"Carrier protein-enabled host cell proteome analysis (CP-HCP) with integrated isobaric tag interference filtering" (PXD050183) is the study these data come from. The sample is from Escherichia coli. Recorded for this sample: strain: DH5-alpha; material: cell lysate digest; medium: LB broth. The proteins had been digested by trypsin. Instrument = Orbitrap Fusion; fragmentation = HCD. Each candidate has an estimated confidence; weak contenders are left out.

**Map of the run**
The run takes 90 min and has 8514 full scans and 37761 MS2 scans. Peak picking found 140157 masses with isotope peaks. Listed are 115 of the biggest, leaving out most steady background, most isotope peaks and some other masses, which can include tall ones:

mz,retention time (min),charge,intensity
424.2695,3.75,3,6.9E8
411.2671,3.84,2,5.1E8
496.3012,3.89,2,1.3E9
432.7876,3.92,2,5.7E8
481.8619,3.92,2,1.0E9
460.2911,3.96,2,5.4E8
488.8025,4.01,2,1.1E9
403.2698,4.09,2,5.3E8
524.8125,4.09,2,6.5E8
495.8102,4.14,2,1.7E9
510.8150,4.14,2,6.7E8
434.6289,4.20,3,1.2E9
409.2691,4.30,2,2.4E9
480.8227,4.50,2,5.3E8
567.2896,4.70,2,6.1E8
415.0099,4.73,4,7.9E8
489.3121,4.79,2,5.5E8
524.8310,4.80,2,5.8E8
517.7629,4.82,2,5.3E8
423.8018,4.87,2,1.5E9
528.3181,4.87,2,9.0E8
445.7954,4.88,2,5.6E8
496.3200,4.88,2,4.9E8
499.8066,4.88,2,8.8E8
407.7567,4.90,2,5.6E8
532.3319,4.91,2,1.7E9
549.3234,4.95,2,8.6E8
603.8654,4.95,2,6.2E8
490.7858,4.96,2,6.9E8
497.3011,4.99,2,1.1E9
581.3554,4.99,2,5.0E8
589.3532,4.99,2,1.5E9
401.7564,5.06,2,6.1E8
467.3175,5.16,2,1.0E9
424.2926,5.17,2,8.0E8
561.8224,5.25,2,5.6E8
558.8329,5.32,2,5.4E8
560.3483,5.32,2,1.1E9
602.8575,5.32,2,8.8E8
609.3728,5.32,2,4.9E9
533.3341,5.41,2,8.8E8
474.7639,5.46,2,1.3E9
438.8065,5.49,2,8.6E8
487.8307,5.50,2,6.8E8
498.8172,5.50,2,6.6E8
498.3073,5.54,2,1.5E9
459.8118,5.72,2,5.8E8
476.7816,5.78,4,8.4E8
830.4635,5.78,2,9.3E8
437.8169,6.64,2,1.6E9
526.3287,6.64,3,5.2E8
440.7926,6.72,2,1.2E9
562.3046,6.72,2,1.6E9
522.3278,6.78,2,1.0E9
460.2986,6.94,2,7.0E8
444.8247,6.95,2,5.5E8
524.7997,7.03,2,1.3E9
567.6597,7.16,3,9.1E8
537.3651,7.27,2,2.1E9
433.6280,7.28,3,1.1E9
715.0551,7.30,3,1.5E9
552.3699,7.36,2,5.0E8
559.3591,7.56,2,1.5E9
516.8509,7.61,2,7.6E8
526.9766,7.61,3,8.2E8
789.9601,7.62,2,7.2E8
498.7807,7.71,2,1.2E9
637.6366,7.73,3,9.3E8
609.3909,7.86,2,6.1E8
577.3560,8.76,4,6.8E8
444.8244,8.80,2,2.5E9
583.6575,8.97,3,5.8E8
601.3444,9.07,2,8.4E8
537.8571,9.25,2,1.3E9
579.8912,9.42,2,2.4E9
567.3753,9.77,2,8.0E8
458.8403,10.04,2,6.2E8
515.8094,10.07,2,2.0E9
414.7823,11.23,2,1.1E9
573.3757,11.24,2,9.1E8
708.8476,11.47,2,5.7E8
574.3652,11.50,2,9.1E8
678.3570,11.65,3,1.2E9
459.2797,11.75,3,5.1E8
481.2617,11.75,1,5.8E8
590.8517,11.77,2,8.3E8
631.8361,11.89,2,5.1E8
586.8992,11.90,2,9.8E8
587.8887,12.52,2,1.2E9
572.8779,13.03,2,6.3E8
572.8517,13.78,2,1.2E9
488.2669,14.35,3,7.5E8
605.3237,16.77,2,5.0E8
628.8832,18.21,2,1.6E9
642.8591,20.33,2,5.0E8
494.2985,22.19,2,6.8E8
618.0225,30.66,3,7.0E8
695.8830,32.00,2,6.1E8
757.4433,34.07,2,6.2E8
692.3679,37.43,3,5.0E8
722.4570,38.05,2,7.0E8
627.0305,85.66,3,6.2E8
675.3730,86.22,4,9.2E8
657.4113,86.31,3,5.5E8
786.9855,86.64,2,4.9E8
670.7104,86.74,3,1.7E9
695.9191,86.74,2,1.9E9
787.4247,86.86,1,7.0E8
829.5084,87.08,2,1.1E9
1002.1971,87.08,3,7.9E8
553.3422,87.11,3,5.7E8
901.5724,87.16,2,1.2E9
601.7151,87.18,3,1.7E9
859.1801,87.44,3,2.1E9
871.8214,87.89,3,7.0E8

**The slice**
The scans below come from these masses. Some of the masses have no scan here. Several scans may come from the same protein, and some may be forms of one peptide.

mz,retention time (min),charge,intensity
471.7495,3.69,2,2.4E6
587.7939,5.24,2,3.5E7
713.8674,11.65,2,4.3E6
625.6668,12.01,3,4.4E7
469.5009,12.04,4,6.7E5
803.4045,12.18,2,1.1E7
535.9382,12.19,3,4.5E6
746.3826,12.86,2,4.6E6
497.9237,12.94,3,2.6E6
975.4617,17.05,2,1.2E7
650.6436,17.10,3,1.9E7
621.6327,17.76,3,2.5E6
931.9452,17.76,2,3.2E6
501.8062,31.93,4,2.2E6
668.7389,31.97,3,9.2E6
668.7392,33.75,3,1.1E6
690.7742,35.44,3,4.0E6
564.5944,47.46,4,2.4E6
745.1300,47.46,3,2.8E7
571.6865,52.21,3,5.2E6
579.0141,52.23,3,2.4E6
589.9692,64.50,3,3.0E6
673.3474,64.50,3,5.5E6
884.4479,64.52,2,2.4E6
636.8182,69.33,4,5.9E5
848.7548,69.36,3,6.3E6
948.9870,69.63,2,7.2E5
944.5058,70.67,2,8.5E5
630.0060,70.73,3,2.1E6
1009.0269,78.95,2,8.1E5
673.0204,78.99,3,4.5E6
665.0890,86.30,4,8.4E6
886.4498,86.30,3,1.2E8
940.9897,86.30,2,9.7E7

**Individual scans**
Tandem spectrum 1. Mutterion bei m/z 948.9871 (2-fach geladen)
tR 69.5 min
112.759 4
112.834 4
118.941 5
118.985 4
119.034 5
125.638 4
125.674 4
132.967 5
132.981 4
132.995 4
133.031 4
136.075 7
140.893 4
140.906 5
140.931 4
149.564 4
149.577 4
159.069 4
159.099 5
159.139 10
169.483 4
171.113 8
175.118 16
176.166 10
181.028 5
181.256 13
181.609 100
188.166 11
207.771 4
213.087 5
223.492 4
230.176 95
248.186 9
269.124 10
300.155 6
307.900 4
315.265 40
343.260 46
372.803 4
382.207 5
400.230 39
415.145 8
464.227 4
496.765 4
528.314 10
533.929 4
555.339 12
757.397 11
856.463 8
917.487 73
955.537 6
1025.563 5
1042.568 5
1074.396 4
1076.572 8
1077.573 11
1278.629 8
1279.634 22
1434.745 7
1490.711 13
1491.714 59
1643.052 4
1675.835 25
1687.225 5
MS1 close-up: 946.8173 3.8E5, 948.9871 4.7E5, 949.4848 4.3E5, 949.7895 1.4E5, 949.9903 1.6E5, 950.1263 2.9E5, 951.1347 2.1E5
Proposed sequence: (+229.16)-LPDSDVVSIYDAAM(+15.99)R, 0.99
Fragment assignments: 175.118 y1 | 464.227 y4 | 343.260 b1 | 555.339 b3 | 757.397 b5 | 856.463 b6 | 955.537 b7 | 1042.568 b8 | 400.230 y4-64 | 315.265 a1 | 136.075 imm Y

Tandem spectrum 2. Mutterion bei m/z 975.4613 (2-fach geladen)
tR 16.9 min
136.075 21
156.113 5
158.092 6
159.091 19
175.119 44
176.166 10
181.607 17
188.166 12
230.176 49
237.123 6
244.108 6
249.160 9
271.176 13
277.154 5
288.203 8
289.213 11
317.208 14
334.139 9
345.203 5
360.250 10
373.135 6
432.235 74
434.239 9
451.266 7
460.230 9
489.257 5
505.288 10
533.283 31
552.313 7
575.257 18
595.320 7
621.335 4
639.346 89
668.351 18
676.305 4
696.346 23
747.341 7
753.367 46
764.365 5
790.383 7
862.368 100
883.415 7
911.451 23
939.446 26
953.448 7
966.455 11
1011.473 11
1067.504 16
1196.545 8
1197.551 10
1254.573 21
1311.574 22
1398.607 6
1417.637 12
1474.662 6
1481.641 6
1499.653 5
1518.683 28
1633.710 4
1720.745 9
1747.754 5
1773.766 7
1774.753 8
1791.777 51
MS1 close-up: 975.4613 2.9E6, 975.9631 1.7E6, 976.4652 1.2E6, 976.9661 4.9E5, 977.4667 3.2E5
Proposed sequence: (+229.16)-SDTYGWQEDSTYIR, 0.99
Fragment assignments: 175.119 y1 | 288.203 y2 | 451.266 y3 | 552.313 y4 | 639.346 y5 | 883.415 y7 | 1011.473 y8 | 1197.551 y9 | 1254.573 y10 | 1417.637 y11 | 1518.683 y12 | 1633.710 y13 | 432.235 b2 | 533.283 b3 | 696.346 b4 | 753.367 b5 | 939.446 b6 | 1067.504 b7 | 1196.545 b8 | 1311.574 b9 | 1398.607 b10 | 1499.653 b11 | 158.092 y1-17 | 271.176 y2-17 | 434.239 y3-17 | 621.335 y5-18 | 1481.641 b11-18 | 505.288 a3 | 911.451 a6 | 966.455 precursor-18(2+) | 244.108 internal-GW | 249.160 internal-YI-28 | 277.154 internal-YI | 373.135 internal-QED | 136.075 imm Y | 159.091 imm W

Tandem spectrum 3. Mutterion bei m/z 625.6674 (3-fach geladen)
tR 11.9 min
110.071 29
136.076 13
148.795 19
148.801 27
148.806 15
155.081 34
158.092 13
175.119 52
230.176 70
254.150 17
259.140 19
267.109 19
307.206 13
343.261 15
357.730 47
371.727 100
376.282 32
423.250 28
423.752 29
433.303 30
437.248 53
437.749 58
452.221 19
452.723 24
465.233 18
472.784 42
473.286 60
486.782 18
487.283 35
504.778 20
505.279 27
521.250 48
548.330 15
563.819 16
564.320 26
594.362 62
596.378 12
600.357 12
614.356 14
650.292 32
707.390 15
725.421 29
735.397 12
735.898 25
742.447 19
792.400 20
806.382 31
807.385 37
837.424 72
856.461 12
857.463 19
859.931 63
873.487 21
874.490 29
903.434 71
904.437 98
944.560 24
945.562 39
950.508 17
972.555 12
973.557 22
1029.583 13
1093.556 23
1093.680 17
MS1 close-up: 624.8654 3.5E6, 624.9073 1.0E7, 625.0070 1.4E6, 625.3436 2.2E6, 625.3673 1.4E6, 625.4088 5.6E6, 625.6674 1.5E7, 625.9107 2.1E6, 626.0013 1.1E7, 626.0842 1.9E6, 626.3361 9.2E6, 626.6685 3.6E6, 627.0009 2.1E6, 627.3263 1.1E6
Proposed sequence: (+229.16)-IRNEMVPGVEGGMTR, 0.99
Fragment assignments: 175.119 y1 | 521.250 y5 | 650.292 y6 | 806.382 y8 | 903.434 y9 | 452.221 y9(2+) | 343.261 b1 | 307.206 b3(2+) | 742.447 b4 | 371.727 b4(2+) | 873.487 b5 | 437.248 b5(2+) | 972.555 b6 | 486.782 b6(2+) | 563.819 b8(2+) | 158.092 y1-17 | 259.140 y2-17 | 596.378 b3-17 | 725.421 b4-17 | 856.461 b5-17 | 944.560 a6 | 254.150 internal-VPG | 437.749 b5(2+) iso1

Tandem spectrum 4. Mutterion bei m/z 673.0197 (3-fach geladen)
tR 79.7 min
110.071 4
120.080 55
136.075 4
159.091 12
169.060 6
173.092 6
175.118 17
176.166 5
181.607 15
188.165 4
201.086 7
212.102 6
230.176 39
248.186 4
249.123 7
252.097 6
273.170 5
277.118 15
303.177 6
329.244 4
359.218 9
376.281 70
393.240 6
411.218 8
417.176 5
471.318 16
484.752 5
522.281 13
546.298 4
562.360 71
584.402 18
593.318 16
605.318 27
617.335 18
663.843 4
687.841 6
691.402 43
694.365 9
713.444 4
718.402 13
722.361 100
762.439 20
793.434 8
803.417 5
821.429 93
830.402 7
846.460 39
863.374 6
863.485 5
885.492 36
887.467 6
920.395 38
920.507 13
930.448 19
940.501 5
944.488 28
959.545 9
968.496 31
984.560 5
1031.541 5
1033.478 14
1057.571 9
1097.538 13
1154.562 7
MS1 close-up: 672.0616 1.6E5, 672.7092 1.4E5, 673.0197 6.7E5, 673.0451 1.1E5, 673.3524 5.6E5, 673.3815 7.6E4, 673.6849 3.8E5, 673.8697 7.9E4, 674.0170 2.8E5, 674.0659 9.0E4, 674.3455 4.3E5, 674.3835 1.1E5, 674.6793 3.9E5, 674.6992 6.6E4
Proposed sequence: (+229.16)-EYAEVFEGTAEWK(+229.16), 0.99
Fragment assignments: 376.281 y1 | 562.360 y2 | 691.402 y3 | 762.439 y4 | 863.485 y5 | 920.507 y6 | 359.218 b1 | 522.281 b2 | 593.318 b3 | 722.361 b4 | 821.429 b5 | 968.496 b6 | 1097.538 b7 | 1154.562 b8 | 273.170 y2-17(2+) | 846.460 y5-17 | 1031.541 y7-18 | 803.417 b5-18 | 694.365 a4 | 793.434 a5 | 940.501 a6 | 173.092 internal-TA | 201.086 internal-AE | 249.123 internal-FE-28 | 277.118 internal-FE | 120.080 imm F | 136.075 imm Y | 159.091 imm W

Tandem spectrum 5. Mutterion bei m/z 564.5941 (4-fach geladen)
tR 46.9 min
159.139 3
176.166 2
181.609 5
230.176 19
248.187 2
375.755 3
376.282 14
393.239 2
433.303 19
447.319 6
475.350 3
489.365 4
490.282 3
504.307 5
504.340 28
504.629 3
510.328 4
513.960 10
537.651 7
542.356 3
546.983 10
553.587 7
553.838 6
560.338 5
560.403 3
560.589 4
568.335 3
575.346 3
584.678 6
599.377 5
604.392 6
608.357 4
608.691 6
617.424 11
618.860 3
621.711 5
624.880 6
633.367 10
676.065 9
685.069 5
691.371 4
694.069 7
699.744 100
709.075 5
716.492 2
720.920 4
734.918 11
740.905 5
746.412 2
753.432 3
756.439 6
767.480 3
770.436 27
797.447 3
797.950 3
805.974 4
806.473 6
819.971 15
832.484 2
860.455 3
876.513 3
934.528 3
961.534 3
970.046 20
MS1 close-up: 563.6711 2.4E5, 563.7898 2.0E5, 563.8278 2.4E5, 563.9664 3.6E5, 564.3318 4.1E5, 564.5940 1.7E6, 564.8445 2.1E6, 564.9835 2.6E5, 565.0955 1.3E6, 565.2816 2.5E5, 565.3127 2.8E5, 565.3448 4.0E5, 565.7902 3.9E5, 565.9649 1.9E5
Proposed sequence: no peptide assigned

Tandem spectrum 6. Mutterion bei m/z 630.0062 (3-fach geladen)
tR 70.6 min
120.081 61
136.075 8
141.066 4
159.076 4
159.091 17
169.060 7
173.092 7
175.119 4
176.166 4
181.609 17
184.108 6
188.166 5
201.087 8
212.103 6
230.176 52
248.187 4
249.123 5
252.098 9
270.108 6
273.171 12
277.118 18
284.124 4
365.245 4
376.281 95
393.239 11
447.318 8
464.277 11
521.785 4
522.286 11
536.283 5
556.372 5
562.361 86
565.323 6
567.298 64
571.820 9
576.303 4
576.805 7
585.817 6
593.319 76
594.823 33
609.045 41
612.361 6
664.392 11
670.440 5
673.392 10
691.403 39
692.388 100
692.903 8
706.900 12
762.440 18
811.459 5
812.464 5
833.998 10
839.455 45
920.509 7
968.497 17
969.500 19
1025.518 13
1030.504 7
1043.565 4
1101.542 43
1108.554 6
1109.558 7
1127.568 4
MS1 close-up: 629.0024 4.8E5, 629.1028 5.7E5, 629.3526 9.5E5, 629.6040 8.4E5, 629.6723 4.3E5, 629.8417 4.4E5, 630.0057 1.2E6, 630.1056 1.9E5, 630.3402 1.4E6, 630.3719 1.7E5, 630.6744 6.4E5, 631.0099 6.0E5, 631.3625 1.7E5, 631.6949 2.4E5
Compared with scan 4, this peptide measures about 129.04 Da lighter. Shared peaks include that scan's y1, y2, y3, y4 and y6. Moved by the same mass: scan 4's b2 to 393.239 (b1 here), b3 to 464.277 (b2 here), b4 to 593.319 (b3 here), b5 to 692.388 (b4 here), b6 to 839.455 (b5 here).
Proposed sequence: (+229.16)-YAEVFEGTAEWK(+229.16), 0.99
Fragment assignments: 376.281 y1 | 562.361 y2 | 691.403 y3 | 762.440 y4 | 920.509 y6 | 393.239 b1 | 464.277 b2 | 593.319 b3 | 692.388 b4 | 839.455 b5 | 968.497 b6 | 1025.518 b7 | 273.171 y2-17(2+) | 673.392 y3-18 | 1108.554 b8-18 | 365.245 a1 | 565.323 a3 | 664.392 a4 | 811.459 a5 | 141.066 internal-GT-18 | 159.076 internal-GT | 173.092 internal-TA | 201.087 internal-AE | 120.081 imm F | 136.075 imm Y | 159.091 imm W | 812.464 a5 iso1 | 969.500 b6 iso1 | 1109.558 b8-18 iso1

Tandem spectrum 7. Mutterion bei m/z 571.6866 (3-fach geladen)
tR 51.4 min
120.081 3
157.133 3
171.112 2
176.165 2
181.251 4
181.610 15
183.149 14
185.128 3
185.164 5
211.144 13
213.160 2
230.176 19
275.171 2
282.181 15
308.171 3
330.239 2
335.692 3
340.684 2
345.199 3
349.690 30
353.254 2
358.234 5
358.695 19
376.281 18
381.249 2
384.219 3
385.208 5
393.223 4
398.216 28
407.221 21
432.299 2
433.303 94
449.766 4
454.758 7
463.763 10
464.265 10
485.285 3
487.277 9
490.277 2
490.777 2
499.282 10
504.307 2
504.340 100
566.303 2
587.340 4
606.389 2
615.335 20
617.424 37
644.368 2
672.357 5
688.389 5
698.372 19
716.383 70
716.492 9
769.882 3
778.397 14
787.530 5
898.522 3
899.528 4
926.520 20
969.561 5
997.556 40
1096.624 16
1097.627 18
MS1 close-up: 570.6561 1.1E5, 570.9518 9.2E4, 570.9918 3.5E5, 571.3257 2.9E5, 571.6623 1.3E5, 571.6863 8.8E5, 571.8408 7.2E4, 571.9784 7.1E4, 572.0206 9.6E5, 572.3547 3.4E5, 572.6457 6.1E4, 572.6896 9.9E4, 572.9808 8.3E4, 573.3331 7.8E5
Proposed sequence: (+229.16)-QEQTPLAVIAGK(+229.16), 0.99
Fragment assignments: 376.281 y1 | 433.303 y2 | 504.340 y3 | 617.424 y4 | 716.492 y5 | 787.530 y6 | 358.234 b1 | 487.277 b2 | 615.335 b3 | 716.383 b4 | 926.520 b6 | 997.556 b7 | 1096.624 b8 | 698.372 b4-18 | 330.239 a1 | 587.340 a3 | 688.389 a4 | 898.522 a6 | 969.561 a7 | 157.133 internal-LA-28 | 171.112 internal-AV | 185.128 internal-LA | 213.160 internal-VI | 899.528 a6 iso1 | 1097.627 b8 iso1

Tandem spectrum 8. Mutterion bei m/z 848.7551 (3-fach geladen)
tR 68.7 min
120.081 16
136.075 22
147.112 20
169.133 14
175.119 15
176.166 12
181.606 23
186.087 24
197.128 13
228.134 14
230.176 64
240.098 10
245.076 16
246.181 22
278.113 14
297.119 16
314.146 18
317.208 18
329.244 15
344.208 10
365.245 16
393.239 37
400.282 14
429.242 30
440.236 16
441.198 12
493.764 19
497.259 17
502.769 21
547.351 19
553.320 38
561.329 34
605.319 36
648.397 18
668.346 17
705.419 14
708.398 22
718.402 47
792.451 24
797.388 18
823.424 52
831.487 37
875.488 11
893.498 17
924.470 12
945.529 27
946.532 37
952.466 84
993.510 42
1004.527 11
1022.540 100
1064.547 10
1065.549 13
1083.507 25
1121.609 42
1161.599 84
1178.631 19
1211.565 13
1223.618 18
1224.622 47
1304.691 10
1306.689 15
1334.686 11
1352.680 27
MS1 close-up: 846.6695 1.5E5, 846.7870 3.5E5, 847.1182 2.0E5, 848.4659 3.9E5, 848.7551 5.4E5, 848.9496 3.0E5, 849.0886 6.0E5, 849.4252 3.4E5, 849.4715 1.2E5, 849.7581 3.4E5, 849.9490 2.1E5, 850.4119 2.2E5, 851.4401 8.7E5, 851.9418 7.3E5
Proposed sequence: (+229.16)-SPFFDEMQATPAPVEDIHGAR, 0.99
Fragment assignments: 175.119 y1 | 440.236 y4 | 553.320 y5 | 668.346 y6 | 797.388 y7 | 993.510 y9 | 497.259 y9(2+) | 1064.547 y10 | 1161.599 y11 | 561.329 b3 | 708.398 b4 | 823.424 b5 | 952.466 b6 | 1083.507 b7 | 1211.565 b8 | 924.470 a6 | 441.198 internal-PVED | 120.081 imm F | 1065.549 y10 iso1

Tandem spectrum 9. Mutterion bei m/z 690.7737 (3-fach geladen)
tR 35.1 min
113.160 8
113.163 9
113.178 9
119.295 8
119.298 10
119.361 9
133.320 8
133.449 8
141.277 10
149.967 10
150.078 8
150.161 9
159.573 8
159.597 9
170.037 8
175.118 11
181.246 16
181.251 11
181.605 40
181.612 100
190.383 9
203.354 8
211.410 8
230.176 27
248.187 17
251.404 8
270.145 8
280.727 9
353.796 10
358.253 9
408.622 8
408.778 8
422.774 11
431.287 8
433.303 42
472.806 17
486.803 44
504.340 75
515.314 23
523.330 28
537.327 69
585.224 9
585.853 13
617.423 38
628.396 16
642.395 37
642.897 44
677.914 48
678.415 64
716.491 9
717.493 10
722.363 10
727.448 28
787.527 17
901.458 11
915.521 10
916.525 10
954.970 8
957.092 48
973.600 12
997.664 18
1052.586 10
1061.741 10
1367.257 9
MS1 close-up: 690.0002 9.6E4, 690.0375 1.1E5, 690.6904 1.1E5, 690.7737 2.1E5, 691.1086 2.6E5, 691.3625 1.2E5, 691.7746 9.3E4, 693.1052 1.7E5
Relative to scan 7, the neutral mass is about 357.26 Da heavier. The peaks in common include that scan's y2, y3, y4, y5 and y6.
Proposed sequence: (+229.16)-K(+229.16)QEQTPLAVIAGK(+229.16), 0.99
Fragment assignments: 433.303 y2 | 504.340 y3 | 617.423 y4 | 716.491 y5 | 787.527 y6 | 997.664 y8 | 678.415 y11(2+) | 358.253 b2(2+) | 422.774 b3(2+) | 486.803 b4(2+) | 537.327 b5(2+) | 585.853 b6(2+) | 642.395 b7(2+) | 677.914 b8(2+) | 727.448 b9(2+) | 642.897 b7(2+) iso1

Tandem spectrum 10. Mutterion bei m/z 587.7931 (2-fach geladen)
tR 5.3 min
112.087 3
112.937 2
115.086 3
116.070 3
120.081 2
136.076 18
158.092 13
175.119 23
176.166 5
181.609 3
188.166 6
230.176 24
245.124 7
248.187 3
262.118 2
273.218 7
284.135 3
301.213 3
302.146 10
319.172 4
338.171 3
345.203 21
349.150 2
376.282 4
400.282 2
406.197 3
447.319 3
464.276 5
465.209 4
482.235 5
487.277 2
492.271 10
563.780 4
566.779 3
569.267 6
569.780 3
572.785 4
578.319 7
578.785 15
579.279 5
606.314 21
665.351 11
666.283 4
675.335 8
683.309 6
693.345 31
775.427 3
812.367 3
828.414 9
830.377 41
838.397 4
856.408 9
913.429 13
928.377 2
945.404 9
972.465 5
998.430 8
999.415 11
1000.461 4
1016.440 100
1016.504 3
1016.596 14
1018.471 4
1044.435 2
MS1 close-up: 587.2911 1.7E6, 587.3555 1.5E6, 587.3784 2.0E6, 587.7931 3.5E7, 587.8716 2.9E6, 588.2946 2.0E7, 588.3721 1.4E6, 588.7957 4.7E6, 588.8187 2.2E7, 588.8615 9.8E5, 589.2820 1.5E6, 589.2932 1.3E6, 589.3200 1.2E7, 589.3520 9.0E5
Proposed sequence: (+229.16)-DFNSYGSR, 0.99
Fragment assignments: 175.119 y1 | 319.172 y3 | 482.235 y4 | 569.267 y5 | 683.309 y6 | 830.377 y7 | 345.203 b1 | 492.271 b2 | 606.314 b3 | 693.345 b4 | 856.408 b5 | 913.429 b6 | 1000.461 b7 | 158.092 y1-17 | 245.124 y2-17 | 302.146 y3-17 | 465.209 y4-17 | 666.283 y6-17 | 812.367 y7-18 | 675.335 b4-18 | 838.397 b5-18 | 464.276 a2 | 578.319 a3 | 665.351 a4 | 828.414 a5 | 972.465 a7 | 578.785 precursor-18(2+) | 579.279 precursor-17(2+) | 262.118 internal-FN | 349.150 internal-FNS | 112.087 imm R-17 | 120.081 imm F | 136.076 imm Y

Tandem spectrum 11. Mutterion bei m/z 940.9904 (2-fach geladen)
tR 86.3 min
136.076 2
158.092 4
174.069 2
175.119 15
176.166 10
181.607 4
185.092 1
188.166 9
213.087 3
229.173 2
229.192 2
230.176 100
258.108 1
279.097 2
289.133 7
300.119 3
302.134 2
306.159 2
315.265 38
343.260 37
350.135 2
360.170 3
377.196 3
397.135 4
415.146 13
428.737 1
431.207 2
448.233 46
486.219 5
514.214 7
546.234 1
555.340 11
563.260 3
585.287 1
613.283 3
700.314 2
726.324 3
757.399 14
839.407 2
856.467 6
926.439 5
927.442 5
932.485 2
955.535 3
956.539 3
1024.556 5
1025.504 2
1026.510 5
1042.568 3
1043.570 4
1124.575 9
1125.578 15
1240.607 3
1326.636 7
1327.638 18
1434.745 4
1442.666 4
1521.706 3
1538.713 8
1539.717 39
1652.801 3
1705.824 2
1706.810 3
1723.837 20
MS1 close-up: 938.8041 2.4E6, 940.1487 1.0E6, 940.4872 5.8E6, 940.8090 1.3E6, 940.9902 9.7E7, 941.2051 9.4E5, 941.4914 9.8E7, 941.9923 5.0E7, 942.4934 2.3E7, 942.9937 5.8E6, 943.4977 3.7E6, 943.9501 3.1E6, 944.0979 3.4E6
Compared with scan 1, this peptide measures about 15.99 Da lighter. Recurring here: scan 1's b5, b6, b7, b8 and y1. Shifted by that mass: scan 1's y4 to 448.233.
Proposed sequence: (+229.16)-LPDSDVVSIYDAAMR, 0.99
Fragment assignments: 175.119 y1 | 306.159 y2 | 377.196 y3 | 448.233 y4 | 563.260 y5 | 726.324 y6 | 839.407 y7 | 926.439 y8 | 1025.504 y9 | 1124.575 y10 | 1326.636 y12 | 1538.713 y14 | 757.399 b5 | 856.467 b6 | 955.535 b7 | 1042.568 b8 | 158.092 y1-17 | 289.133 y2-17 | 360.170 y3-17 | 431.207 y4-17 | 546.234 y5-17 | 1024.556 b8-18 | 185.092 internal-PD-28 | 213.087 internal-PD | 258.108 internal-DAA | 279.097 internal-YD | 300.119 internal-PDS | 302.134 internal-SDV | 350.135 internal-YDA | 415.146 internal-PDSD | 514.214 internal-PDSDV | 613.283 internal-PDSDVV | 136.076 imm Y | 927.442 y8 iso1 | 956.539 b7 iso1

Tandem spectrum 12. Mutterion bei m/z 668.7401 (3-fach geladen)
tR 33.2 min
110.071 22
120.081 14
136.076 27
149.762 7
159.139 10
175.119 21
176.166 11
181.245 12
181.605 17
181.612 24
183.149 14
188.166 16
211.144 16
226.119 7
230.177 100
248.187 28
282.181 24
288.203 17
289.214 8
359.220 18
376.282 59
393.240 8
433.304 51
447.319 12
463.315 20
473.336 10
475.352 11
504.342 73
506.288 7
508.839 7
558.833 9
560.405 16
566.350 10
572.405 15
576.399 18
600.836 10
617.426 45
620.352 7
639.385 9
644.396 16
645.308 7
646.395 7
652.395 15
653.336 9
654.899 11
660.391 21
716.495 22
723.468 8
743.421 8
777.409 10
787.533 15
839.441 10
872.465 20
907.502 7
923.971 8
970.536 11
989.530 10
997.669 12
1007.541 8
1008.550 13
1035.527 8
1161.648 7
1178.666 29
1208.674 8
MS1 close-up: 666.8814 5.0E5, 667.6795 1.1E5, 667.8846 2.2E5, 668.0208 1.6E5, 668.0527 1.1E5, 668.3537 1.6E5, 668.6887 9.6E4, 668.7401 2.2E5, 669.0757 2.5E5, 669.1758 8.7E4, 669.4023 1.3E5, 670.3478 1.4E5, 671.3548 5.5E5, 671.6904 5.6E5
Relative to scan 9, the neutral mass is about 66.10 Da lighter. Recurring here: scan 9's y2, y3, y4, y5, y6 and y8.
Proposed sequence: YK(+229.16)QEQTPLAVIAGK(+229.16), 0.99
Fragment assignments: 376.282 y1 | 433.304 y2 | 504.342 y3 | 617.426 y4 | 716.495 y5 | 787.533 y6 | 997.669 y8 | 1007.541 b6 | 989.530 b6-18 | 600.836 b8-17(2+) | 136.076 imm Y

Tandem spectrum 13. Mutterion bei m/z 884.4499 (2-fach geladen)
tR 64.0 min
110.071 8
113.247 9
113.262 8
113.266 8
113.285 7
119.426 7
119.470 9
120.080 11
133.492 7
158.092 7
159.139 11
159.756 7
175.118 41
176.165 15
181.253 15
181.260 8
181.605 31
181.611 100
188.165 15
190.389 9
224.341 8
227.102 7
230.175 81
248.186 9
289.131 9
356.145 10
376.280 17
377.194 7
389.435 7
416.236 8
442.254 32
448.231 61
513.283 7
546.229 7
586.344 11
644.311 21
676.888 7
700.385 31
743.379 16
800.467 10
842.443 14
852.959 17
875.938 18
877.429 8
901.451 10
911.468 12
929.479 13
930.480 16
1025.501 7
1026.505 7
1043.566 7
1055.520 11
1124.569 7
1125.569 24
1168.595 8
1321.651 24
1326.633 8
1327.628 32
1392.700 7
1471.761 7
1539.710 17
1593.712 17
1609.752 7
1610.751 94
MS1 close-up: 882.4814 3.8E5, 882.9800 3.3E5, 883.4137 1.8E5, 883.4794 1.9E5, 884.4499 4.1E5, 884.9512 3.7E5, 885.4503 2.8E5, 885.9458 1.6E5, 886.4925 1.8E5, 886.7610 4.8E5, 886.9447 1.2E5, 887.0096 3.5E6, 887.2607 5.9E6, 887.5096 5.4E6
Compared with scan 11, this peptide measures about 113.08 Da lighter. Recurring here: scan 11's y1, y3, y4, y9, y10 and y12. Shifted by that mass: that scan's b5 to 644.311 (b4 here), b6 to 743.379 (b5 here), b7 to 842.443 (b6 here), b8 to 929.479 (b7 here).
Proposed sequence: (+229.16)-PDSDVVSIYDAAMR, 0.99
Fragment assignments: 175.118 y1 | 377.194 y3 | 448.231 y4 | 1025.501 y9 | 1124.569 y10 | 1326.633 y12 | 442.254 b2 | 644.311 b4 | 743.379 b5 | 842.443 b6 | 929.479 b7 | 158.092 y1-17 | 289.131 y2-17 | 546.229 y5-17 | 911.468 b7-18 | 875.938 precursor-17(2+) | 1026.505 y9 iso1

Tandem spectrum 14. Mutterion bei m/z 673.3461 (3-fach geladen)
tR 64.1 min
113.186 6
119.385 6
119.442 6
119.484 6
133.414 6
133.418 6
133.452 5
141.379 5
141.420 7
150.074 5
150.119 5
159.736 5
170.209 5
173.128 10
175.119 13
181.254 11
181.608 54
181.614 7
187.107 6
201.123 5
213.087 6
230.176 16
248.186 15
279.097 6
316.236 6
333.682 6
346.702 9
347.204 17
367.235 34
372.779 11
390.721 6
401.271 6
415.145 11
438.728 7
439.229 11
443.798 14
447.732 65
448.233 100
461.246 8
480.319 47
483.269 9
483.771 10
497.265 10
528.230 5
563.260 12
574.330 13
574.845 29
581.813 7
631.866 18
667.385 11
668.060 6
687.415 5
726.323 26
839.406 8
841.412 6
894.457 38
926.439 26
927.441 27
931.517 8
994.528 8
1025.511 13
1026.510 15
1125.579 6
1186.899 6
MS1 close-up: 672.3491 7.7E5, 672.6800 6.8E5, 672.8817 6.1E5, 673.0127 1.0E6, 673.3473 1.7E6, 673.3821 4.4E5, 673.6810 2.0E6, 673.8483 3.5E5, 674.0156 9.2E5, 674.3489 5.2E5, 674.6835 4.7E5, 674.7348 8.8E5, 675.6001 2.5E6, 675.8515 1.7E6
Relative to scan 11, this peptide measures about 137.05 Da heavier. Shared peaks include that scan's y1, y4, y5, y6, y7, y8 and y9. Shifted by that mass: that scan's b5 to 894.457 (b6 here).
Proposed sequence: (+229.16)-HLPDSDVVSIYDAAMR, 0.99
Fragment assignments: 175.119 y1 | 448.233 y4 | 563.260 y5 | 726.323 y6 | 839.406 y7 | 926.439 y8 | 1025.511 y9 | 367.235 b1 | 480.319 b2 | 346.702 b4(2+) | 894.457 b6 | 447.732 b6(2+) | 497.265 b7(2+) | 438.728 b6-18(2+) | 173.128 internal-SI-28 | 187.107 internal-VS | 201.123 internal-SI | 213.087 internal-PD | 279.097 internal-YD | 415.145 internal-PDSD | 927.441 y8 iso1 | 1026.510 y9 iso1

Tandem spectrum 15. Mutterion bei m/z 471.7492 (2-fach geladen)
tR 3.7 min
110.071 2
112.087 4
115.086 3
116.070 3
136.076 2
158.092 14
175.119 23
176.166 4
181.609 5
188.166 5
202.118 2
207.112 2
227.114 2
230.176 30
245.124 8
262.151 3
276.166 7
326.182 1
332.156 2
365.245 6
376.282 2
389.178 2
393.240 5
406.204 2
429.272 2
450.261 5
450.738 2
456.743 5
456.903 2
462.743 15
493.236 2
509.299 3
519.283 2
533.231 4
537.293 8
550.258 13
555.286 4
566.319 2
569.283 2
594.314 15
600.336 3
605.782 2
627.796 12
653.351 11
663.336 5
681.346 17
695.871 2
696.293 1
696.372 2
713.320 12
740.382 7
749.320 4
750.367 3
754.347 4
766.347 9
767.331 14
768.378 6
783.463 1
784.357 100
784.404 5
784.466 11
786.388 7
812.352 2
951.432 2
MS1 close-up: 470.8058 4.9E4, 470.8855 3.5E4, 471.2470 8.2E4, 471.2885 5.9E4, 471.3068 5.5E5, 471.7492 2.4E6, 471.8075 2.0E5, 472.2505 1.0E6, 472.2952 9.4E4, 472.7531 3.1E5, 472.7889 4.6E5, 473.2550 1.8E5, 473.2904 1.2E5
Proposed sequence: (+229.16)-YGSGSSR, 0.98
Fragment assignments: 175.119 y1 | 262.151 y2 | 406.204 y4 | 493.236 y5 | 550.258 y6 | 393.240 b1 | 450.261 b2 | 537.293 b3 | 594.314 b4 | 681.346 b5 | 768.378 b6 | 158.092 y1-17 | 245.124 y2-17 | 332.156 y3-17 | 389.178 y4-17 | 533.231 y6-17 | 519.283 b3-18 | 663.336 b5-18 | 750.367 b6-18 | 365.245 a1 | 509.299 a3 | 566.319 a4 | 653.351 a5 | 740.382 a6 | 462.743 precursor-18(2+) | 112.087 imm R-17 | 136.076 imm Y

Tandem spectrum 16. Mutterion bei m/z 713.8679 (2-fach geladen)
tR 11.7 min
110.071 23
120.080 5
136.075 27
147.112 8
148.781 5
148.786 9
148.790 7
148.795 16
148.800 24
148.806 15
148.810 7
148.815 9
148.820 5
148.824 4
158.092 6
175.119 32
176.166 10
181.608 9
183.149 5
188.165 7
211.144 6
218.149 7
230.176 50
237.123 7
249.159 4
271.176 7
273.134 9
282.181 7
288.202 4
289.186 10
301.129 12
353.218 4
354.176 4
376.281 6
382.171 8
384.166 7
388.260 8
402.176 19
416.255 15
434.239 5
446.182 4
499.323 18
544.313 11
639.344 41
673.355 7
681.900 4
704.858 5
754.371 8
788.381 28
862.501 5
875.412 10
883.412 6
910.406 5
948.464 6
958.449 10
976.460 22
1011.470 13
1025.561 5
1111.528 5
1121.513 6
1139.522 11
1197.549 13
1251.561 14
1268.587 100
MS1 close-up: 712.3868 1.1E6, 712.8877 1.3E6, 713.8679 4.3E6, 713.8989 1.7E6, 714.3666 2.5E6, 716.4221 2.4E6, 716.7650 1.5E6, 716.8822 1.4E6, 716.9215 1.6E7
Relative to scan 2, the neutral mass is about 523.19 Da lighter. Recurring here: that scan's y1, y2, y5, y7 and y8. Moved by the same mass: scan 2's b6 to 416.255 (b1 here), b7 to 544.313 (b2 here), b8 to 673.355 (b3 here), b9 to 788.381 (b4 here), b10 to 875.412 (b5 here).
Proposed sequence: (+229.16)-WQEDSTYIR, 0.99
Fragment assignments: 175.119 y1 | 288.202 y2 | 639.344 y5 | 754.371 y6 | 883.412 y7 | 1011.470 y8 | 416.255 b1 | 544.313 b2 | 673.355 b3 | 788.381 b4 | 875.412 b5 | 976.460 b6 | 1139.522 b7 | 158.092 y1-17 | 271.176 y2-17 | 434.239 y3-17 | 958.449 b6-18 | 1121.513 b7-18 | 388.260 a1 | 948.464 a6 | 1111.528 a7 | 704.858 precursor-18(2+) | 136.075 imm Y

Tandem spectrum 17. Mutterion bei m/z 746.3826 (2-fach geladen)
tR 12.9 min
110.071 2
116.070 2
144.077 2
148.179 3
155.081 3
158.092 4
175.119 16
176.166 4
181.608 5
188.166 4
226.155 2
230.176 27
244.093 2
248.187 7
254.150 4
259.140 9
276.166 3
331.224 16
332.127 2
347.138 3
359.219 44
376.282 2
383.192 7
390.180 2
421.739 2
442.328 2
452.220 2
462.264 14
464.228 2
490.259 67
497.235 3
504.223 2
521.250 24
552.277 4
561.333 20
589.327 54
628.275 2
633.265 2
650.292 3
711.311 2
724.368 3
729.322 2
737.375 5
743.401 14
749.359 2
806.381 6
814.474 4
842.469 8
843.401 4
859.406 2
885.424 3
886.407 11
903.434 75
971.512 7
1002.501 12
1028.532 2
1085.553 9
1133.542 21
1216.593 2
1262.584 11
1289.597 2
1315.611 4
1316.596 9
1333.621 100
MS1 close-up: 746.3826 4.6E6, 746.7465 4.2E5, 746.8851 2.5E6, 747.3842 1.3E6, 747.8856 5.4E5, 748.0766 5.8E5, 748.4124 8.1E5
Compared with scan 3, the neutral mass is about 383.23 Da lighter. Recurring here: that scan's y1, y5, y6, y8, y9 and y9(2+). Moved by the same mass: that scan's b4 to 359.219 (b1 here), b5 to 490.259 (b2 here), b6 to 589.327 (b3 here).
Proposed sequence: (+229.16)-EMVPGVEGGMTR, 0.99
Fragment assignments: 175.119 y1 | 276.166 y2 | 464.228 y4 | 521.250 y5 | 650.292 y6 | 749.359 y7 | 806.381 y8 | 903.434 y9 | 452.220 y9(2+) | 1002.501 y10 | 1133.542 y11 | 359.219 b1 | 490.259 b2 | 589.327 b3 | 743.401 b5 | 842.469 b6 | 971.512 b7 | 1028.532 b8 | 1085.553 b9 | 1216.593 b10 | 158.092 y1-17 | 259.140 y2-17 | 390.180 y3-17 | 504.223 y5-17 | 633.265 y6-17 | 885.424 y9-18 | 886.407 y9-17 | 462.264 a2 | 561.333 a3 | 814.474 a6 | 737.375 precursor-18(2+) | 155.081 internal-PG | 244.093 internal-EGG | 254.150 internal-VPG | 347.138 internal-GGMT | 383.192 internal-PGVE | 497.235 internal-PGVEGG

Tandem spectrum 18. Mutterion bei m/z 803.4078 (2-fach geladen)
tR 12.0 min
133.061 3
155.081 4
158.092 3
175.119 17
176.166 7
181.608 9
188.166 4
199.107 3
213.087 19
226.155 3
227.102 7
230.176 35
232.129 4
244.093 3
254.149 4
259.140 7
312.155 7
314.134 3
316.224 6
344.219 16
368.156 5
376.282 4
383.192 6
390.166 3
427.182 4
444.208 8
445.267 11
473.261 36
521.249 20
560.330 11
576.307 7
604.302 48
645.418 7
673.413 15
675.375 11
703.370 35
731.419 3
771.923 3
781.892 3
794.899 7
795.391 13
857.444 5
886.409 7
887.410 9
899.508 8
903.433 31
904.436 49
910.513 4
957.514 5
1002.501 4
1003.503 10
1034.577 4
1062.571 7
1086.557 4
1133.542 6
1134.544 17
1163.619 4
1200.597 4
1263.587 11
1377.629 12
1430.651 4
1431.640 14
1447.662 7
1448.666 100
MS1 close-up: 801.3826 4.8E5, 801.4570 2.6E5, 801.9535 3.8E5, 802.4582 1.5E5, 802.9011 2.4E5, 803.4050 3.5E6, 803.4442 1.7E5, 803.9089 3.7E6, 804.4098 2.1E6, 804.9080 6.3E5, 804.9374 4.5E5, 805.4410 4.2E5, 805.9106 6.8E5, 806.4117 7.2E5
Compared with scan 17, the neutral mass is about 114.05 Da heavier. Recurring here: scan 17's y1, y5, y9, y10 and y11. Shifted by that mass: scan 17's b1 to 473.261 (b2 here), b2 to 604.302 (b3 here), b3 to 703.370 (b4 here), b5 to 857.444 (b6 here).
Proposed sequence: (+229.16)-NEMVPGVEGGMTR, 0.99
Fragment assignments: 175.119 y1 | 521.249 y5 | 903.433 y9 | 1002.501 y10 | 1133.542 y11 | 344.219 b1 | 473.261 b2 | 604.302 b3 | 703.370 b4 | 857.444 b6 | 158.092 y1-17 | 259.140 y2-17 | 886.409 y9-17 | 316.224 a1 | 445.267 a2 | 576.307 a3 | 675.375 a4 | 794.899 precursor-17(2+) | 244.093 internal-EGG | 254.149 internal-VPG | 383.192 internal-PGVE

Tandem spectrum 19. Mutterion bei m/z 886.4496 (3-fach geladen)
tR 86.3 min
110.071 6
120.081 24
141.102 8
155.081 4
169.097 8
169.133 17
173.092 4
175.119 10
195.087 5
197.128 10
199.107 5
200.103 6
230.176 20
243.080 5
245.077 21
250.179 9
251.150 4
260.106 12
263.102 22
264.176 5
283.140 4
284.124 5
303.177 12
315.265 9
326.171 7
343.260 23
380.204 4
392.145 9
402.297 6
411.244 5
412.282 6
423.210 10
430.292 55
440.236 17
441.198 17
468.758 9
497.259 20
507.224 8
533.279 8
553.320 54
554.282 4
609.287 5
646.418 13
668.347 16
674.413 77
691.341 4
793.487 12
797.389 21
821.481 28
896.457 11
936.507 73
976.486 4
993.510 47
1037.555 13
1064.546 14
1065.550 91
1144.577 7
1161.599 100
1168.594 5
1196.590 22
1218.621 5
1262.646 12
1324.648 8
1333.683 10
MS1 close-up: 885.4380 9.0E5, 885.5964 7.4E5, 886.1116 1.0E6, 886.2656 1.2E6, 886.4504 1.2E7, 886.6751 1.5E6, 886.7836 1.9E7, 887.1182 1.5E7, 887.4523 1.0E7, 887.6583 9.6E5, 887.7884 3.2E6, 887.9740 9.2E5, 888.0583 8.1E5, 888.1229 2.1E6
Against scan 8, this peptide measures about 113.08 Da heavier. Recurring here: that scan's y4, y5, y6, y7, y9, y9(2+), y10 and y11. Moved by the same mass: that scan's b3 to 674.413 (b4 here), b4 to 821.481 (b5 here), b5 to 936.507 (b6 here), b6 to 1065.550 (b7 here), b7 to 1196.590 (b8 here).
Proposed sequence: (+229.16)-LSPFFDEMQATPAPVEDIHGAR, 0.99
Fragment assignments: 175.119 y1 | 303.177 y3 | 440.236 y4 | 553.320 y5 | 668.347 y6 | 797.389 y7 | 896.457 y8 | 993.510 y9 | 497.259 y9(2+) | 1064.546 y10 | 1161.599 y11 | 1262.646 y12 | 1333.683 y13 | 674.413 b4 | 821.481 b5 | 936.507 b6 | 1065.550 b7 | 1196.590 b8 | 1324.648 b9 | 423.210 y4-17 | 976.486 y9-17 | 1144.577 y11-17 | 1037.555 a7 | 1168.594 a8 | 141.102 internal-PA-28 | 155.081 internal-AT-18 | 169.097 internal-PA | 169.133 internal-PV-28 | 173.092 internal-AT | 195.087 internal-HG | 197.128 internal-PV | 199.107 internal-TP | 200.103 internal-QA | 245.077 internal-DE | 251.150 internal-IH | 260.106 internal-MQ | 263.102 internal-FD | 326.171 internal-PVE | 392.145 internal-FDE | 441.198 internal-PVED | 507.224 internal-PFFD | 554.282 internal-PVEDI | 609.287 internal-PAPVED | 691.341 internal-PVEDIH | 110.071 imm H | 120.081 imm F

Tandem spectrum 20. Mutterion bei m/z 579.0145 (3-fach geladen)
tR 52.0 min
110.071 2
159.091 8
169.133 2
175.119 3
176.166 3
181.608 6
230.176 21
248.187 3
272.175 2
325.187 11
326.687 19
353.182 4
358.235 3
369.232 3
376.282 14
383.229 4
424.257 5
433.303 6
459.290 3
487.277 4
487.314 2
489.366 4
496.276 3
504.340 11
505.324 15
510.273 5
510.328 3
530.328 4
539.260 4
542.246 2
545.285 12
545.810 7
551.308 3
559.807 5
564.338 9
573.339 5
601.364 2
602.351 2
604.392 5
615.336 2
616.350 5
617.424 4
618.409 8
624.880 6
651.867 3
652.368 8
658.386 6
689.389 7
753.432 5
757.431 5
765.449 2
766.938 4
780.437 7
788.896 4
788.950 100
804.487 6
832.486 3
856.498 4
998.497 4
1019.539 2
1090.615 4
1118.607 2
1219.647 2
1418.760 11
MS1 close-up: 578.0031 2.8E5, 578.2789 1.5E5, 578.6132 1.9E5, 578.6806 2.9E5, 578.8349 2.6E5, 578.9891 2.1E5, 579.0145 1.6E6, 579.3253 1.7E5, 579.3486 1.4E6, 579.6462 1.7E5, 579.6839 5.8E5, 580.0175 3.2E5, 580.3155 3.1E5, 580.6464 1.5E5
Proposed sequence: no confident match

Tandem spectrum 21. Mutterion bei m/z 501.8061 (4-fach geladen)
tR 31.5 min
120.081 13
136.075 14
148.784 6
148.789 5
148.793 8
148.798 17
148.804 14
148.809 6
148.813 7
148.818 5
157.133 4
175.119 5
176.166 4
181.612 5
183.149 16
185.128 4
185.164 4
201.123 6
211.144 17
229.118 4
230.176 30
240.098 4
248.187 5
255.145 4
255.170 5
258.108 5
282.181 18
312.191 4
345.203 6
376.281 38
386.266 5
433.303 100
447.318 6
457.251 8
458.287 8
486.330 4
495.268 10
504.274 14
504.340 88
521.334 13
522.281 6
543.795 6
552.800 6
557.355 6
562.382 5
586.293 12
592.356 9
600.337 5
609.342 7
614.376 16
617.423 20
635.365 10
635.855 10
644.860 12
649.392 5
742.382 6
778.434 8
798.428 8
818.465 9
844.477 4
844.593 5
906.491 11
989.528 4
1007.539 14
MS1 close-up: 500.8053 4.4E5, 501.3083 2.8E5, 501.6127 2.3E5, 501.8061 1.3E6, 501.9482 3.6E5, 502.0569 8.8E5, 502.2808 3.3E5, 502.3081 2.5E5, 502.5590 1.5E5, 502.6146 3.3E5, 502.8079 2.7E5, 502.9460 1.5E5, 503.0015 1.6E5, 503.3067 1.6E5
Same neutral mass as scan 12, at another charge, but 2 min earlier. Recurring here: scan 12's b6, y1, y2, y3 and y4.
Proposed sequence: YK(+229.16)QEQTPLAVIAGK(+229.16), 0.99
Fragment assignments: 376.281 y1 | 433.303 y2 | 504.340 y3 | 617.423 y4 | 614.376 y13(3+) | 521.334 b2 | 649.392 b3 | 778.434 b4 | 906.491 b5 | 1007.539 b6 | 504.274 b6(2+) | 552.800 b7(2+) | 609.342 b8(2+) | 644.860 b9(2+) | 486.330 y3-18 | 989.528 b6-18 | 495.268 b6-18(2+) | 543.795 b7-18(2+) | 600.337 b8-18(2+) | 635.855 b9-18(2+) | 157.133 internal-LA-28 | 183.149 internal-PL-28 | 185.128 internal-LA | 211.144 internal-PL | 240.098 internal-QE-18 | 258.108 internal-QE | 282.181 internal-PLA | 312.191 internal-TPL | 136.075 imm Y

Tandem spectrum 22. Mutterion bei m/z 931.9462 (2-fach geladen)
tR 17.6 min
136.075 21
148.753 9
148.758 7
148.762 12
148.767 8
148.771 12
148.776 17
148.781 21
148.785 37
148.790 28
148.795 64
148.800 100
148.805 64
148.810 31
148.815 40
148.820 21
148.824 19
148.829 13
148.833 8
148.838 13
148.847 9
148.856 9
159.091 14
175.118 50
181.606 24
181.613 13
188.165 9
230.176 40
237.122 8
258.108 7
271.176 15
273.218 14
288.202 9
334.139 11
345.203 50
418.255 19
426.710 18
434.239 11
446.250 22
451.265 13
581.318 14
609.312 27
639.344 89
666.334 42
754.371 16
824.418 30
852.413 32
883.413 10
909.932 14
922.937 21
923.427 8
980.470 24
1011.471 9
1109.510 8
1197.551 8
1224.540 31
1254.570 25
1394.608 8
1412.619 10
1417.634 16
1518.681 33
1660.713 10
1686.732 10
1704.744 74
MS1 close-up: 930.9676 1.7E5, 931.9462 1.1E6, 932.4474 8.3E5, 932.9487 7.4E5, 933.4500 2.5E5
Relative to scan 2, this peptide measures about 87.03 Da lighter. Shared peaks include that scan's y3, y5, y7, y8, y9, y10, y11 and y12. Moved by the same mass: that scan's b4 to 609.312 (b3 here), b5 to 666.334 (b4 here), b6 to 852.413 (b5 here), b7 to 980.470 (b6 here), b8 to 1109.510 (b7 here).
Proposed sequence: (+229.16)-DTYGWQEDSTYIR, 0.99
Fragment assignments: 175.118 y1 | 288.202 y2 | 451.265 y3 | 639.344 y5 | 754.371 y6 | 883.413 y7 | 1011.471 y8 | 1197.551 y9 | 1254.570 y10 | 1417.634 y11 | 1518.681 y12 | 609.312 b3 | 666.334 b4 | 852.413 b5 | 980.470 b6 | 1109.510 b7 | 1224.540 b8 | 1412.619 b10 | 271.176 y2-17 | 434.239 y3-17 | 1394.608 b10-18 | 581.318 a3 | 922.937 precursor-18(2+) | 923.427 precursor-17(2+) | 258.108 internal-QE | 136.075 imm Y | 159.091 imm W

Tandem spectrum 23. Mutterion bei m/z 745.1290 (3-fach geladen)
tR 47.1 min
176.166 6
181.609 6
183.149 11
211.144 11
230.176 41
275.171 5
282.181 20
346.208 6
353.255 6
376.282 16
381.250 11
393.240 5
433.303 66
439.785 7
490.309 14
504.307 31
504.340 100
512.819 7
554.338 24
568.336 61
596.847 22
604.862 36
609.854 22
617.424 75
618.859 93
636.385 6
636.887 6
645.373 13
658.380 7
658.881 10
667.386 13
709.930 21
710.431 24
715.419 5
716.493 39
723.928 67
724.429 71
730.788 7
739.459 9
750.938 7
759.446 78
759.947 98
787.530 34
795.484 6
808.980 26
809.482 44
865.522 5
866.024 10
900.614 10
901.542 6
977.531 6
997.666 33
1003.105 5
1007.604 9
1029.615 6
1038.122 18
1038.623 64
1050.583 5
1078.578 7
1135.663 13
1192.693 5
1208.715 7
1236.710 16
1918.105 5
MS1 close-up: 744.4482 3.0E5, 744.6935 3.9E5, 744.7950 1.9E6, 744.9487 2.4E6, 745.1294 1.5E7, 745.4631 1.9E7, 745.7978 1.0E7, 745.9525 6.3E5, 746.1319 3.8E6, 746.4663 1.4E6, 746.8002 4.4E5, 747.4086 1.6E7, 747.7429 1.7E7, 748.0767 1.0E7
Compared with scan 12, this peptide measures about 229.17 Da heavier. Shared peaks include scan 12's y1, y2, y3, y4, y5, y6 and y8. Moved by the same mass: that scan's b6 to 1236.710.
Proposed sequence: (+229.16)-YK(+229.16)QEQTPLAVIAGK(+229.16), 0.99
Fragment assignments: 376.282 y1 | 433.303 y2 | 504.340 y3 | 617.424 y4 | 716.493 y5 | 787.530 y6 | 900.614 y7 | 997.666 y8 | 393.240 b1 | 439.785 b3(2+) | 1007.604 b4 | 504.307 b4(2+) | 1135.663 b5 | 568.336 b5(2+) | 1236.710 b6 | 618.859 b6(2+) | 667.386 b7(2+) | 723.928 b8(2+) | 759.446 b9(2+) | 808.980 b10(2+) | 865.522 b11(2+) | 609.854 b6-18(2+) | 658.380 b7-18(2+) | 658.881 b7-17(2+) | 715.419 b8-17(2+) | 750.938 b9-17(2+) | 1208.715 a6 | 739.459 precursor-17(3+) | 724.429 b8(2+) iso1 | 759.947 b9(2+) iso1 | 809.482 b10(2+) iso1 | 866.024 b11(2+) iso1

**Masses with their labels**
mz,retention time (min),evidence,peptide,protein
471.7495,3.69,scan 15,(+229.16)-YGSGSSR,acnA
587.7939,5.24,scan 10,(+229.16)-DFNSYGSR,acnA
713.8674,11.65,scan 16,(+229.16)-WQEDSTYIR,acnA
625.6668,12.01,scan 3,(+229.16)-IRNEMVPGVEGGMTR,acnA
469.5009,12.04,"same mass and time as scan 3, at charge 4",(+229.16)-IRNEMVPGVEGGMTR,acnA
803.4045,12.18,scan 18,(+229.16)-NEMVPGVEGGMTR,acnA
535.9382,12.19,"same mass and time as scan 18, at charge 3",(+229.16)-NEMVPGVEGGMTR,acnA
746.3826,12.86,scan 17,(+229.16)-EMVPGVEGGMTR,acnA
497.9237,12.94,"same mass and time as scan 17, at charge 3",(+229.16)-EMVPGVEGGMTR,acnA
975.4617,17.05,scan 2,(+229.16)-SDTYGWQEDSTYIR,acnA
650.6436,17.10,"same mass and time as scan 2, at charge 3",(+229.16)-SDTYGWQEDSTYIR,acnA
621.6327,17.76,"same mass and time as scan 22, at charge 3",(+229.16)-DTYGWQEDSTYIR,acnA
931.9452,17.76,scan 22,(+229.16)-DTYGWQEDSTYIR,acnA
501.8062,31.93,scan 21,YK(+229.16)QEQTPLAVIAGK(+229.16),acnA
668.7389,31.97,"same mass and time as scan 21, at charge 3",YK(+229.16)QEQTPLAVIAGK(+229.16),acnA
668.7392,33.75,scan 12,YK(+229.16)QEQTPLAVIAGK(+229.16),acnA
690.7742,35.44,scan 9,(+229.16)-K(+229.16)QEQTPLAVIAGK(+229.16),acnA
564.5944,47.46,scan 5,not assigned,-
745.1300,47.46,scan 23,(+229.16)-YK(+229.16)QEQTPLAVIAGK(+229.16),acnA
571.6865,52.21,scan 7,(+229.16)-QEQTPLAVIAGK(+229.16),acnA
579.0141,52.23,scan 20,not assigned,-
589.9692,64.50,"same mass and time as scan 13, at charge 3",(+229.16)-PDSDVVSIYDAAMR,acnA
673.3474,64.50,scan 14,(+229.16)-HLPDSDVVSIYDAAMR,acnA
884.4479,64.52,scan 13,(+229.16)-PDSDVVSIYDAAMR,acnA
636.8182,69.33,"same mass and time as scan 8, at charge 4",(+229.16)-SPFFDEMQATPAPVEDIHGAR,acnA
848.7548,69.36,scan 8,(+229.16)-SPFFDEMQATPAPVEDIHGAR,acnA
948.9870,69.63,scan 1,(+229.16)-LPDSDVVSIYDAAM(+15.99)R,acnA
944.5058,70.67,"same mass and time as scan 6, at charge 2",(+229.16)-YAEVFEGTAEWK(+229.16),acnA
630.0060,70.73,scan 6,(+229.16)-YAEVFEGTAEWK(+229.16),acnA
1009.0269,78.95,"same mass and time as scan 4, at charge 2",(+229.16)-EYAEVFEGTAEWK(+229.16),acnA
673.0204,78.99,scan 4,(+229.16)-EYAEVFEGTAEWK(+229.16),acnA
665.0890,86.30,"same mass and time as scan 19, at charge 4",(+229.16)-LSPFFDEMQATPAPVEDIHGAR,acnA
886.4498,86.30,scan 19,(+229.16)-LSPFFDEMQATPAPVEDIHGAR,acnA
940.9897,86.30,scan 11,(+229.16)-LPDSDVVSIYDAAMR,acnA

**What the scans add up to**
- Scans 1, 2, 3, 4, 6, 7, 8, 9, 10, 11, 12, 13, 14, 15, 16, 17, 18, 19, 21, 22 and 23: 18 peptides of Aconitate hydratase A (acnA, P25516). These scans cover residues 609-621, 628-663, 702-709, 726-770 and 772-778 of its 891 residues.